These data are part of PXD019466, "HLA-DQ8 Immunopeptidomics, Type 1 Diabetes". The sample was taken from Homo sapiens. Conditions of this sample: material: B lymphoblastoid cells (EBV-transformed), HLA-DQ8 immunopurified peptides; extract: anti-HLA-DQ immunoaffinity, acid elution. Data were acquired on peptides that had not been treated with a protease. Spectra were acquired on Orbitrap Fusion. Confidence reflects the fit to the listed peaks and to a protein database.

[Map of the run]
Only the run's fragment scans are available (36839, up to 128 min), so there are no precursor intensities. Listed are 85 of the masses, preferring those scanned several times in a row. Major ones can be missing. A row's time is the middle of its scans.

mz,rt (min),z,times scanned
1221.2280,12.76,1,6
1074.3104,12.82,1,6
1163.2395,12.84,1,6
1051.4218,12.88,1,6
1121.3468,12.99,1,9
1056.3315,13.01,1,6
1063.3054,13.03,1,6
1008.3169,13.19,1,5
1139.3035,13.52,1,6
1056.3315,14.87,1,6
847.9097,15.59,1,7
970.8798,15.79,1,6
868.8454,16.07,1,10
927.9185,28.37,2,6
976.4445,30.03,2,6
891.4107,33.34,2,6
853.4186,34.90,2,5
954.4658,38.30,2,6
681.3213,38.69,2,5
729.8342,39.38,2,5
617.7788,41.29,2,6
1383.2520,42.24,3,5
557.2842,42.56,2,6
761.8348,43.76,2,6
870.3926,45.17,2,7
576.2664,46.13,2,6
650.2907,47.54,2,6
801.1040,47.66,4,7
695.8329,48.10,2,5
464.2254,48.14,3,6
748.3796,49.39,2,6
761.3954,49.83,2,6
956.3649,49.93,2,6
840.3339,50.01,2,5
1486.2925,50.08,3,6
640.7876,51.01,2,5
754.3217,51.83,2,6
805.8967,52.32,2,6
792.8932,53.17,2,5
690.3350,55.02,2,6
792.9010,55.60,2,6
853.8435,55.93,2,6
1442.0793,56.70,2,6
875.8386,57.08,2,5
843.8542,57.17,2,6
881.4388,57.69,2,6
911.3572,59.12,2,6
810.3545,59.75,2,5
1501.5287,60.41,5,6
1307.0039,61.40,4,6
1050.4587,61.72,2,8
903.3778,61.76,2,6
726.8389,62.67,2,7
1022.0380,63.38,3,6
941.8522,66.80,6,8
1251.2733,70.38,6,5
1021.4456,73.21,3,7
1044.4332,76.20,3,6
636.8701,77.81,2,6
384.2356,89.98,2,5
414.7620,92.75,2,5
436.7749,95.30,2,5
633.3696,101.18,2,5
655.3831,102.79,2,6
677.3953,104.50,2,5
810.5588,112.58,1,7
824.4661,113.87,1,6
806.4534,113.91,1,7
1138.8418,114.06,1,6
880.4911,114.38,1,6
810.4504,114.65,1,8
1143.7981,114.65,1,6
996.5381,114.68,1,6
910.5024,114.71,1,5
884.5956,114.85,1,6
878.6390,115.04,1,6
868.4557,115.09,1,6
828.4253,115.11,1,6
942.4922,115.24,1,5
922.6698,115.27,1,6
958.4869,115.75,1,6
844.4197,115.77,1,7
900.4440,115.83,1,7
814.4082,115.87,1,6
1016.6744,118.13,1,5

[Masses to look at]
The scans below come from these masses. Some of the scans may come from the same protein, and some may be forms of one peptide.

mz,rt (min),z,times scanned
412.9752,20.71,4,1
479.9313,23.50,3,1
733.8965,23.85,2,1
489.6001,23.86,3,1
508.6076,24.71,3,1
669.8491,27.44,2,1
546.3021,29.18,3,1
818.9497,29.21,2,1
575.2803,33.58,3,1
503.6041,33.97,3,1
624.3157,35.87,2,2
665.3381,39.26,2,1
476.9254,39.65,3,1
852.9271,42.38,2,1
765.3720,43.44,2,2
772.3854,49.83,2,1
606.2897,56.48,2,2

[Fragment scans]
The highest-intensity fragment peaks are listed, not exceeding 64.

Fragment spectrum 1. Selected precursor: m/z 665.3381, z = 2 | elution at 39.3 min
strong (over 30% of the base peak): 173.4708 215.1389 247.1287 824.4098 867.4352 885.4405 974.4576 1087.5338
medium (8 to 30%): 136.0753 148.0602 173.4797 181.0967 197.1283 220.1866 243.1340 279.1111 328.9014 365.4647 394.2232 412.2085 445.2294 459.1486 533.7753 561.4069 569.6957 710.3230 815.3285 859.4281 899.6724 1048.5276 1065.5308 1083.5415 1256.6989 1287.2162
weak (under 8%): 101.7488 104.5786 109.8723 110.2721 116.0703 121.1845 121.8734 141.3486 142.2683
Best hit: EILDSRGNPTVE
Confidence in the match: very high, 99%
Peak identities: 885.4405 is b8+; 215.1389 is a2+; 1087.5338 is y10+; 867.4352 is b8-H2O+; 974.4576 is y9+; 247.1287 is y2+; 1065.5308 is b10-H2O+; 1083.5415 is b10+; 445.2294 is y4+; 859.4281 is y8+; 243.1340 is b2+; 148.0602 is y1+

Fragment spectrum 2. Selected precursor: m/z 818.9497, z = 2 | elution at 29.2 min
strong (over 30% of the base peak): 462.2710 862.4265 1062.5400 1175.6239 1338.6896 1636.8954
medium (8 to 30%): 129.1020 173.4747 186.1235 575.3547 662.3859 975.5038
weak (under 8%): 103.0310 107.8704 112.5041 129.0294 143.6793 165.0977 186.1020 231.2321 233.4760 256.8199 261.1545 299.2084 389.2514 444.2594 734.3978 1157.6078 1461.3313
Best hit: LGKYISIGSEAEKNK
Confidence in the match: very high, 99%
Peak identities: 1636.8954 is parent+; 1062.5400 is y10+; 862.4265 is y8+; 1175.6239 is y11+; 462.2710 is b4+; 1338.6896 is y12+; 129.1020 is y1-H2O+; 575.3547 is b5+; 186.1235 is internal GK; 662.3859 is b6+; 975.5038 is y9+; 261.1545 is y2+; 299.2084 is b3+; 1157.6078 is y11-H2O+; 444.2594 is b4-H2O+; 389.2514 is y3+

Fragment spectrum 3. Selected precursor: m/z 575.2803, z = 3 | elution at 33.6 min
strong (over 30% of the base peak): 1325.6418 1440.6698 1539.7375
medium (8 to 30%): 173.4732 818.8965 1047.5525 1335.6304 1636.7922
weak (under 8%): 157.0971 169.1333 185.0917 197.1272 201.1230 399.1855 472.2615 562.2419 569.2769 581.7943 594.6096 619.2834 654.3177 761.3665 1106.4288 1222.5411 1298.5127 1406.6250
Best hit: SPVDYDGGRTRSDIVS
Confidence in the match: high, 90%
Peak identities: 1539.7375 is y14+; 1440.6698 is y13+; 1325.6418 is y12+; 1636.7922 is y15+; 1047.5525 is y10+; 818.8965 is y15++; 185.0917 is b2+; 157.0971 is a2+; 1406.6250 is b13+; 169.1333 is internal PV-CO; 569.2769 is parent-H2O+++; 761.3665 is y14-H2O++; 197.1272 is internal PV; 581.7943 is y11++; 654.3177 is y12-H2O++; 399.1855 is b4+

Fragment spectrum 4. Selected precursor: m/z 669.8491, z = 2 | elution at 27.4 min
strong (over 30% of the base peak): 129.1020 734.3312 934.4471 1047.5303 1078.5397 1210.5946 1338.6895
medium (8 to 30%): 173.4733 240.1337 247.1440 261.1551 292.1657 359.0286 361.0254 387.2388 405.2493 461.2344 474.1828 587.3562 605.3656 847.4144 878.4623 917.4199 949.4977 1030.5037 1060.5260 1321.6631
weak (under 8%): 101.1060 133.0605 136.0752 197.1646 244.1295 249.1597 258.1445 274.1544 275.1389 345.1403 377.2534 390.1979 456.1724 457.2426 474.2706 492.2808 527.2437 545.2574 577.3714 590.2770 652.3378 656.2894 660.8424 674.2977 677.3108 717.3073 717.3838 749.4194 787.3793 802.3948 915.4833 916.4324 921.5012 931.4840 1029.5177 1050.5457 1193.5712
Best hit: KYISIGSEAEKN
Confidence in the match: very high, 99%
Peak identities: 1338.6895 is parent+; 934.4471 is y9+; 1047.5303 is y10+; 1078.5397 is b10+; 734.3312 is y7+; 1210.5946 is y11+; 949.4977 is b9+; 261.1551 is y2+; 240.1337 is internal EK-H2O; 405.2493 is b3+; 878.4623 is b8+; 847.4144 is y8+; 1060.5260 is b10-H2O+; 605.3656 is b5+; 917.4199 is y9-NH3+; 1030.5037 is y10-NH3+; 387.2388 is b3-H2O+; 292.1657 is b2+; 461.2344 is y4+; 587.3562 is b5-H2O+; 677.3108 is y6+; 492.2808 is b4+; 1050.5457 is a10+; 275.1389 is b2-NH3+; 577.3714 is a5+; 390.1979 is y3+; 274.1544 is b2-H2O+; 717.3073 is y7-NH3+; 133.0605 is y1+; 1193.5712 is y11-NH3+; 345.1403 is internal GSEA; 660.8424 is parent-H2O++; 1029.5177 is y10-H2O+; 474.2706 is b4-H2O+; 136.0752 is Imm-Y; 749.4194 is b7+; 244.1295 is y2-NH3+; 101.1060 is a1+; 377.2534 is a3+; 921.5012 is a9+; 916.4324 is y9-H2O+; 931.4840 is b9-H2O+; 258.1445 is internal EK; 590.2770 is y5+

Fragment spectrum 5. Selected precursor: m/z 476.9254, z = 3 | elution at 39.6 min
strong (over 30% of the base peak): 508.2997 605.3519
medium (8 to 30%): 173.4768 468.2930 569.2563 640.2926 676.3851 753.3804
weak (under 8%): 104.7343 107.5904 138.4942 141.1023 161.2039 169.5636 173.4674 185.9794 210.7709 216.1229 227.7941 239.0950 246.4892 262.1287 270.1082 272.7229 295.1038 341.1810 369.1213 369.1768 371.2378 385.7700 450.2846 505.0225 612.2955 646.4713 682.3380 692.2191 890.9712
Best hit: APGDVEALAPPVRH
Confidence in the match: high, 90%
Peak identities: 605.3519 is y5+; 508.2997 is y4+; 640.2926 is b7+; 676.3851 is y6+; 569.2563 is b6+; 753.3804 is b8+; 270.1082 is internal PGD; 369.1768 is internal PGDV; 450.2846 is internal PPVR; 612.2955 is a7+; 141.1023 is a2+

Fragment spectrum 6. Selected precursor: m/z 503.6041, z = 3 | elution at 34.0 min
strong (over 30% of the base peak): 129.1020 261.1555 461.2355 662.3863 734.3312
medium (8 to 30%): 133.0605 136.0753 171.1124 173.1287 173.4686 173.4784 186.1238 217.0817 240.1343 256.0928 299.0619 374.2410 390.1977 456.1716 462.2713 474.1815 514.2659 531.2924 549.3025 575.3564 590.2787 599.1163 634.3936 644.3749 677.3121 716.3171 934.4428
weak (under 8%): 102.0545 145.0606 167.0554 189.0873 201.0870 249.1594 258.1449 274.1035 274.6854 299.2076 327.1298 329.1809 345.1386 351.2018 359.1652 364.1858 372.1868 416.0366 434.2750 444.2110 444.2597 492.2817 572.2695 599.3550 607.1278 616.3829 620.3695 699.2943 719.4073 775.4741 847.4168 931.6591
Compared with scan 2, this peptide measures about 128.09 Da lighter. Shared peaks include that scan's b3+, b4+, b5+ and b6+. Shifted by that mass: that scan's y2+ to 133.0605 (y1+ here), y3+ to 261.1555 (y2+ here), y8+ to 734.3312 (y7+ here), y9+ to 847.4168 (y8+ here), y10+ to 934.4428 (y9+ here).
Best hit: LGKYISIGSEAEKN
Confidence in the match: very high, 99%
Peak identities: 734.3312 is y7+; 662.3863 is b6+; 461.2355 is y4+; 261.1555 is y2+; 644.3749 is b6-H2O+; 716.3171 is y7-H2O+; 240.1343 is internal EK-H2O; 590.2787 is y5+; 677.3121 is y6+; 462.2713 is b4+; 634.3936 is a6+; 390.1977 is y3+; 575.3564 is b5+; 934.4428 is y9+; 186.1238 is internal GK; 136.0753 is Imm-Y; 133.0605 is y1+; 217.0817 is internal SE; 256.0928 is internal GSE-H2O; 171.1124 is b2+; 201.0870 is internal EA; 444.2597 is b4-H2O+; 274.1035 is internal GSE; 102.0545 is Imm-E; 434.2750 is a4+; 775.4741 is b7+; 189.0873 is internal SE-CO; 572.2695 is y5-H2O+; 847.4168 is y8+; 345.1386 is internal GSEA; 145.0606 is internal GS; 492.2817 is internal KYIS; 364.1858 is internal YIS; 258.1449 is internal EK; 329.1809 is internal AEK; 372.1868 is y3-H2O+; 299.2076 is b3+; 444.2110 is y4-NH3+

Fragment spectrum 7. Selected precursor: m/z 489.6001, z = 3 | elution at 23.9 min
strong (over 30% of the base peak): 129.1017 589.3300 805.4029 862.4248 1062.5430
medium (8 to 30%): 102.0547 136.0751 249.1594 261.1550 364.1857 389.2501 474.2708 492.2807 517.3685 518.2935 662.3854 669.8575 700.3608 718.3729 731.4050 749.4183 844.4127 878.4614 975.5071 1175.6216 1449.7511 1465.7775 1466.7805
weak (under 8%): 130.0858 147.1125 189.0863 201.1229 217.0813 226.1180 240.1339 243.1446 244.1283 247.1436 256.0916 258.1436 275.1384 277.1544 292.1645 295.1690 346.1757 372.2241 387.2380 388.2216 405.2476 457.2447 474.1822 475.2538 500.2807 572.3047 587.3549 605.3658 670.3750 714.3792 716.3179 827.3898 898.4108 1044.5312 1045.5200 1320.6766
Relative to scan 4, the neutral mass is about 128.09 Da heavier. Shared peaks include scan 4's b2+, b3+, b4+, b5+, b7+ and b8+. Shifted by that mass: that scan's y1+ to 261.1550 (y2+ here), y2+ to 389.2501 (y3+ here), y3+ to 518.2935 (y4+ here), y4+ to 589.3300 (y5+ here), y5+ to 718.3729 (y6+ here).
Best hit: KYISIGSEAEKNK
Confidence in the match: very high, 99%
Peak identities: 862.4248 is y8+; 1062.5430 is y10+; 129.1017 is y1-H2O+; 589.3300 is y5+; 805.4029 is y7+; 975.5071 is y9+; 492.2807 is b4+; 249.1594 is internal YI-CO; 1175.6216 is y11+; 518.2935 is y4+; 718.3729 is y6+; 261.1550 is y2+; 389.2501 is y3+; 700.3608 is y6-H2O+; 1466.7805 is parent+; 662.3854 is b6+; 844.4127 is y8-H2O+; 474.2708 is b4-H2O+; 102.0547 is Imm-E; 731.4050 is b7-H2O+; 136.0751 is Imm-Y; 749.4183 is b7+; 878.4614 is b8+; 364.1857 is internal YIS; 405.2476 is b3+; 240.1339 is internal EK-H2O; 500.2807 is y4-H2O+; 605.3658 is b5+; 1045.5200 is y10-NH3+; 295.1690 is y5++; 1044.5312 is y10-H2O+; 275.1384 is b2-NH3+; 201.1229 is internal IS; 277.1544 is internal YI; 147.1125 is y1+; 346.1757 is internal YIS-H2O; 572.3047 is y5-NH3+; 130.0858 is y1-NH3+; 387.2380 is b3-H2O+; 587.3549 is b5-H2O+; 189.0863 is internal SE-CO; 258.1436 is internal EK; 475.2538 is b9++; 292.1645 is b2+; 244.1283 is y2-NH3+; 372.2241 is y3-NH3+; 217.0813 is internal SE; 1320.6766 is b12+; 243.1446 is y2-H2O+; 388.2216 is b3-NH3+

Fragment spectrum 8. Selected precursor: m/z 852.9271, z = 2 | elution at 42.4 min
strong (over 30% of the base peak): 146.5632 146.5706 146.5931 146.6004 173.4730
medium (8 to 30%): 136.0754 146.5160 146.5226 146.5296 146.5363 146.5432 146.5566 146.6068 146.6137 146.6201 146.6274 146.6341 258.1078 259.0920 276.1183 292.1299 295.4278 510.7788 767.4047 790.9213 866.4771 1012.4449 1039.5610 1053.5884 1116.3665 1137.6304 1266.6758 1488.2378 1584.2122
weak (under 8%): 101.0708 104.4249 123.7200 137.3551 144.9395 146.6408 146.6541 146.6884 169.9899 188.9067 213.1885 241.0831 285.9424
Best hit: APKDQQVVTAVEYQE
Confidence in the match: high, 90%
Peak identities: 866.4771 is b8+; 136.0754 is Imm-Y; 259.0920 is y2-NH3+; 1137.6304 is b11+; 767.4047 is b7+; 258.1078 is y2-H2O+; 1266.6758 is b12+; 276.1183 is y2+; 510.7788 is b10-H2O++; 101.0708 is Imm-Q

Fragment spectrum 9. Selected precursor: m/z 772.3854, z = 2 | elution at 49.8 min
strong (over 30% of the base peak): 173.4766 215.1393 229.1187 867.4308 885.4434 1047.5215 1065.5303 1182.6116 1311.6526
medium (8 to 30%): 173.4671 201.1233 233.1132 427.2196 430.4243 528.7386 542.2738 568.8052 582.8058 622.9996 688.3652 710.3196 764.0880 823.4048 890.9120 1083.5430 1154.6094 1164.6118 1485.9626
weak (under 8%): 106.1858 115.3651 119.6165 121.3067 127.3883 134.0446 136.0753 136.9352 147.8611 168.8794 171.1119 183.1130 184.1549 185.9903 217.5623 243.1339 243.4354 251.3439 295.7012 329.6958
Compared with scan 1, the neutral mass is about 214.09 Da heavier. Recurring here: that scan's b2+, b8+ and b10+.
Best hit: EILDSRGNPTVEVD
Confidence in the match: high, 90%
Peak identities: 885.4434 is b8+; 1182.6116 is b11+; 1065.5303 is b10-H2O+; 1311.6526 is b12+; 867.4308 is b8-H2O+; 229.1187 is internal LD; 215.1393 is a2+; 1083.5430 is b10+; 233.1132 is y2+; 582.8058 is b11-H2O++; 201.1233 is internal TV; 1154.6094 is a11+; 542.2738 is b10++; 427.2196 is internal PTVE; 134.0446 is y1+; 243.1339 is b2+; 183.1130 is internal TV-H2O

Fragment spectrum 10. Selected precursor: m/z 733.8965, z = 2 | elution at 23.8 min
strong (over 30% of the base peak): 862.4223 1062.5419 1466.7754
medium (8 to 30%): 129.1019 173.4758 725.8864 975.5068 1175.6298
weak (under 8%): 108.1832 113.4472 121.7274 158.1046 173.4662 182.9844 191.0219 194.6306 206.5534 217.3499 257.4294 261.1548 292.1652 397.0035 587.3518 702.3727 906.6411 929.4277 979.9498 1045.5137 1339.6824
The same neutral mass as scan 7, in a different charge state and at about the same time. The peaks in common include scan 7's b2+, y2+, y8+, y9+, y10+ and y11+.
Best hit: KYISIGSEAEKNK
Confidence in the match: high, 90%
Peak identities: 1466.7754 is parent+; 1062.5419 is y10+; 862.4223 is y8+; 129.1019 is y1-H2O+; 1175.6298 is y11+; 975.5068 is y9+; 261.1548 is y2+; 1045.5137 is y10-NH3+; 587.3518 is b5-H2O+; 292.1652 is b2+

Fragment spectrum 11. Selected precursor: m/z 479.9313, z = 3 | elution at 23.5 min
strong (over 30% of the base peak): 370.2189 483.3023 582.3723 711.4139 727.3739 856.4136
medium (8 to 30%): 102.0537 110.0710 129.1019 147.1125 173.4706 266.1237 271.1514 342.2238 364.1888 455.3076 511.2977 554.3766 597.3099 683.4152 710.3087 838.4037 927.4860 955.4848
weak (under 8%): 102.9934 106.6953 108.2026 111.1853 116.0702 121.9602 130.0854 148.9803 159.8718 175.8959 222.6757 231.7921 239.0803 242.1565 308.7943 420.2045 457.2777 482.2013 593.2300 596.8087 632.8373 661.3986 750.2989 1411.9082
Best hit: RNVLVESEHQVK
Confidence in the match: very high, 99%
Peak identities: 483.3023 is b4+; 370.2189 is b3+; 582.3723 is b5+; 856.4136 is y7+; 727.3739 is y6+; 711.4139 is b6+; 955.4848 is y8+; 554.3766 is a5+; 129.1019 is y1-H2O+; 511.2977 is y4+; 455.3076 is a4+; 927.4860 is b8+; 102.0537 is Imm-E; 342.2238 is a3+; 147.1125 is y1+; 271.1514 is b2+; 683.4152 is a6+; 266.1237 is internal HQ; 110.0710 is Imm-H; 838.4037 is y7-H2O+; 364.1888 is y6++; 632.8373 is y11-NH3++; 130.0854 is y1-NH3+; 482.2013 is internal SEHQ; 596.8087 is b10++; 242.1565 is b4++

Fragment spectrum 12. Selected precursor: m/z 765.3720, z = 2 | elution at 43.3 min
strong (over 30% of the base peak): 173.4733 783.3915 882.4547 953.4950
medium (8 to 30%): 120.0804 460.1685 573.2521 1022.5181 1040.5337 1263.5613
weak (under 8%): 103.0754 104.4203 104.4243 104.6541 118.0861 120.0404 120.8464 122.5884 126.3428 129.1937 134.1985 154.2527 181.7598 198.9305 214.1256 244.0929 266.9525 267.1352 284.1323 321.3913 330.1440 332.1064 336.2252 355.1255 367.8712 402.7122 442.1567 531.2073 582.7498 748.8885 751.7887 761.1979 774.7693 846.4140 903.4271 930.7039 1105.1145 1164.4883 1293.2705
Best hit: KGEEEPLVASEDGAV
Confidence in the match: high, 90%
Peak identities: 882.4547 is b8+; 953.4950 is b9+; 783.3915 is b7+; 573.2521 is b5+; 1040.5337 is b10+; 1022.5181 is b10-H2O+; 244.0929 is internal DGA; 332.1064 is internal SED; 118.0861 is y1+

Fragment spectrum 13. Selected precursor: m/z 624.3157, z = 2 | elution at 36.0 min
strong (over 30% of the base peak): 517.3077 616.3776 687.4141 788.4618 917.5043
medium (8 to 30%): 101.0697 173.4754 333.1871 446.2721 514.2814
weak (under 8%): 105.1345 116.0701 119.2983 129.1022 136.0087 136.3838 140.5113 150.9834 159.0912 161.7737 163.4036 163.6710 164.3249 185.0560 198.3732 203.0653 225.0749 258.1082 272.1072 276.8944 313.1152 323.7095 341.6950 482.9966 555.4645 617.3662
Best hit: DSQETAVAIASR
Confidence in the match: very high, 99%
Peak identities: 788.4618 is y8+; 917.5043 is y9+; 517.3077 is y5+; 616.3776 is y6+; 687.4141 is y7+; 514.2814 is y10-H2O++; 333.1871 is y3+; 101.0697 is Imm-Q; 446.2721 is y4+; 258.1082 is internal QE; 313.1152 is b3-H2O+; 203.0653 is b2+; 185.0560 is b2-H2O+

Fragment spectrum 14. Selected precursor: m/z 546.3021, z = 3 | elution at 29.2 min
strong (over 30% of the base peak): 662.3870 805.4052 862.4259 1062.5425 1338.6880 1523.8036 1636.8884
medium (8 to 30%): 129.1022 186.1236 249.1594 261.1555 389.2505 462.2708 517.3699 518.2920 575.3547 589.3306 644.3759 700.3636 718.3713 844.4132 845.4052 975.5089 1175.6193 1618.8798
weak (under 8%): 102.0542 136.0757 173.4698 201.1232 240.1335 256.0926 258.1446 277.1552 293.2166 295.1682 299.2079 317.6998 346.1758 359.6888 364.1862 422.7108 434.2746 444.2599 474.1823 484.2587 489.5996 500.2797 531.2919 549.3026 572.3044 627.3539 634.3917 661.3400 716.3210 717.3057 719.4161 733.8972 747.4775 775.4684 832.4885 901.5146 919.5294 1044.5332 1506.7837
Same neutral mass as scan 2, at another charge and at about the same time. Recurring here: that scan's b6+, y2+, y3+, y8+, y9+, y10+, y11+ and y12+.
Best hit: LGKYISIGSEAEKNK
Confidence in the match: very high, 99%
Peak identities: 862.4259 is y8+; 1523.8036 is y14+; 1636.8884 is parent+; 1062.5425 is y10+; 662.3870 is b6+; 805.4052 is y7+; 1338.6880 is y12+; 589.3306 is y5+; 129.1022 is y1-H2O+; 1175.6193 is y11+; 975.5089 is y9+; 462.2708 is b4+; 518.2920 is y4+; 644.3759 is b6-H2O+; 575.3547 is b5+; 700.3636 is y6-H2O+; 186.1236 is internal GK; 718.3713 is y6+; 389.2505 is y3+; 844.4132 is y8-H2O+; 249.1594 is internal YI-CO; 845.4052 is y8-NH3+; 261.1555 is y2+; 747.4775 is a7+; 775.4684 is b7+; 733.8972 is y13++; 489.5996 is y13+++; 1506.7837 is y14-NH3+; 136.0757 is Imm-Y; 832.4885 is b8+; 102.0542 is Imm-E; 299.2079 is b3+; 434.2746 is a4+; 422.7108 is y8-H2O++; 277.1552 is internal YI; 444.2599 is b4-H2O+; 1044.5332 is y10-H2O+; 364.1862 is internal YIS; 634.3917 is a6+; 295.1682 is y5++; 661.3400 is y12-NH3++; 201.1232 is internal IS; 346.1758 is internal YIS-H2O; 240.1335 is internal EK-H2O; 572.3044 is y5-NH3+; 258.1446 is internal EK; 500.2797 is y4-H2O+; 901.5146 is b9-H2O+; 919.5294 is b9+; 359.6888 is y6++

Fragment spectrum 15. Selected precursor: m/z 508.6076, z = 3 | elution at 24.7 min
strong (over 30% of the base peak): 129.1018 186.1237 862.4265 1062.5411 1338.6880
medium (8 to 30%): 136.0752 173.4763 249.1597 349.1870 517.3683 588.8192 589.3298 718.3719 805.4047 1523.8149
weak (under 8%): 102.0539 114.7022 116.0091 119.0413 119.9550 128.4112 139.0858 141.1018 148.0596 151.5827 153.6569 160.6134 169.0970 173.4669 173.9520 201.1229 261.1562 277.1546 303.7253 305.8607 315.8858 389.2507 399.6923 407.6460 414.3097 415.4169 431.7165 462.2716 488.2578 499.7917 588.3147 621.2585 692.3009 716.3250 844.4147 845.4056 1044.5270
Relative to scan 7, this peptide measures about 57.02 Da heavier. Shared peaks include that scan's y2+, y3+, y5+, y6+, y7+, y8+ and y10+. Shifted by that mass: that scan's b2+ to 349.1870 (b3+ here), b3+ to 462.2716 (b4+ here).
Best hit: GKYISIGSEAEKNK
Confidence in the match: very high, 99%
Peak identities: 1062.5411 is y10+; 862.4265 is y8+; 129.1018 is y1-H2O+; 1338.6880 is y12+; 186.1237 is b2+; 249.1597 is internal YI-CO; 589.3298 is y5+; 805.4047 is y7+; 1523.8149 is parent+; 136.0752 is Imm-Y; 349.1870 is b3+; 718.3719 is y6+; 844.4147 is y8-H2O+; 462.2716 is b4+; 389.2507 is y3+; 588.3147 is y11++; 201.1229 is internal IS; 845.4056 is y8-NH3+; 277.1546 is internal YI; 261.1562 is y2+; 1044.5270 is y10-H2O+; 488.2578 is y9++; 102.0539 is Imm-E; 431.7165 is y8++; 169.0970 is b2-NH3+

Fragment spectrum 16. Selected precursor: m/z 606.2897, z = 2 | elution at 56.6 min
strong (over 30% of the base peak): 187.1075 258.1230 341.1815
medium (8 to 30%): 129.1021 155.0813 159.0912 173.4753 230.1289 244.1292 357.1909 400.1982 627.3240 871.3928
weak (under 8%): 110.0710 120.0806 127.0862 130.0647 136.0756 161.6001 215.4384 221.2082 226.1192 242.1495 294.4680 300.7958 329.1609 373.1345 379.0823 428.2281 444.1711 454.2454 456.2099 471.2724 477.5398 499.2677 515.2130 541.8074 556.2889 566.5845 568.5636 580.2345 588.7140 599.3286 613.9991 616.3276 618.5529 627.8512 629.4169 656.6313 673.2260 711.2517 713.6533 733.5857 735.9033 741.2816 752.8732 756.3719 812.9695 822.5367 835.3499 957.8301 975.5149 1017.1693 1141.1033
Best hit: WAVAAGAEDPGPA
Confidence in the match: very high, 99%
Peak identities: 187.1075 is y2+; 341.1815 is y4+; 258.1230 is b2+; 244.1292 is y3+; 357.1909 is b3+; 871.3928 is b9+; 159.0912 is Imm-W; 627.3240 is b7+; 155.0813 is internal PG; 230.1289 is a2+; 556.2889 is b6+; 456.2099 is y5+; 428.2281 is b4+; 471.2724 is a5+; 756.3719 is b8+; 499.2677 is b5+; 226.1192 is y3-H2O+; 242.1495 is internal AVA; 599.3286 is a7+; 373.1345 is internal GAED; 127.0862 is internal PG-CO

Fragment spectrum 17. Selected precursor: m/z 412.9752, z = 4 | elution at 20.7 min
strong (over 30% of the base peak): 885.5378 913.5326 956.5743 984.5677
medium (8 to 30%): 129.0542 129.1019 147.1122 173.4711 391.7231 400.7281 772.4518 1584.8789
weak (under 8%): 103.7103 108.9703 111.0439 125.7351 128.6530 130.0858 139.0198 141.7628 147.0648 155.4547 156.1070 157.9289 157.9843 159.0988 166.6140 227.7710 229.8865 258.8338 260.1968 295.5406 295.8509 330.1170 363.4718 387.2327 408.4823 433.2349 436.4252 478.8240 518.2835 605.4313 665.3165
Best hit: RKSRQGSLAM[+15.9949]EELK
Confidence in the match: high, 90%
Peak identities: 885.5378 is a8+; 984.5677 is b9+; 956.5743 is a9+; 913.5326 is b8+; 391.7231 is b7-H2O++; 400.7281 is b7++; 129.1019 is y1-H2O+; 147.1122 is y1+; 260.1968 is y2+; 665.3165 is y5+; 518.2835 is y4+; 130.0858 is y1-NH3+

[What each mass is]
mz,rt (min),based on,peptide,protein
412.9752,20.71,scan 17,RKSRQGSLAM[+15.9949]EELK,SPN
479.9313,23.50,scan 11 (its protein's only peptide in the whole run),RNVLVESEHQVK,JAK1 (rests on one peptide)
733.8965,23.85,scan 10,KYISIGSEAEKNK,LNPEP
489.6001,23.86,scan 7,KYISIGSEAEKNK,LNPEP
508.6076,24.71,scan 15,GKYISIGSEAEKNK,LNPEP
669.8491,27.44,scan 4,KYISIGSEAEKN,LNPEP
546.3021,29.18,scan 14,LGKYISIGSEAEKNK,LNPEP
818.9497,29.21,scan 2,LGKYISIGSEAEKNK,LNPEP
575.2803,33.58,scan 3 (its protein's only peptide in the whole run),SPVDYDGGRTRSDIVS,PDIA6 (rests on one peptide)
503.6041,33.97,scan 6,LGKYISIGSEAEKN,LNPEP
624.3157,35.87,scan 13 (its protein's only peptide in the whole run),DSQETAVAIASR,ATP2C1 (rests on one peptide)
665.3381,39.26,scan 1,EILDSRGNPTVE,ENO3 (or a close relative)
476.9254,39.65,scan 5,APGDVEALAPPVRH,ADGRE5
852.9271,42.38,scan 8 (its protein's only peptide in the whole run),APKDQQVVTAVEYQE,JAM2 (rests on one peptide)
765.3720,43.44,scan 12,KGEEEPLVASEDGAV,SPN
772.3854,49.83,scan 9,EILDSRGNPTVEVD,ENO3 (or a close relative)
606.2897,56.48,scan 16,WAVAAGAEDPGPA,ADGRE5

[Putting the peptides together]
- Scans 1 and 9: 2 peptides of Beta-enolase (ENO3, P13929). These scans cover residues 10-23 of its 434 residues. Each could also come from a close relative.
- Scans 2, 4, 6, 7, 10, 14 and 15: 5 peptides of Leucyl-cystinyl aminopeptidase (LNPEP, Q9UIQ6). These scans cover residues 878-892 of its 1025 residues.
- Scans 5 and 16: 2 peptides of Adhesion G protein-coupled receptor E5 (ADGRE5, P48960). These scans cover residues 311-324 and 385-397 of its 835 residues.
- Scans 12 and 17: 2 peptides of Leukosialin (SPN, P16150). These scans cover residues 349-362 and 370-384 of its 400 residues.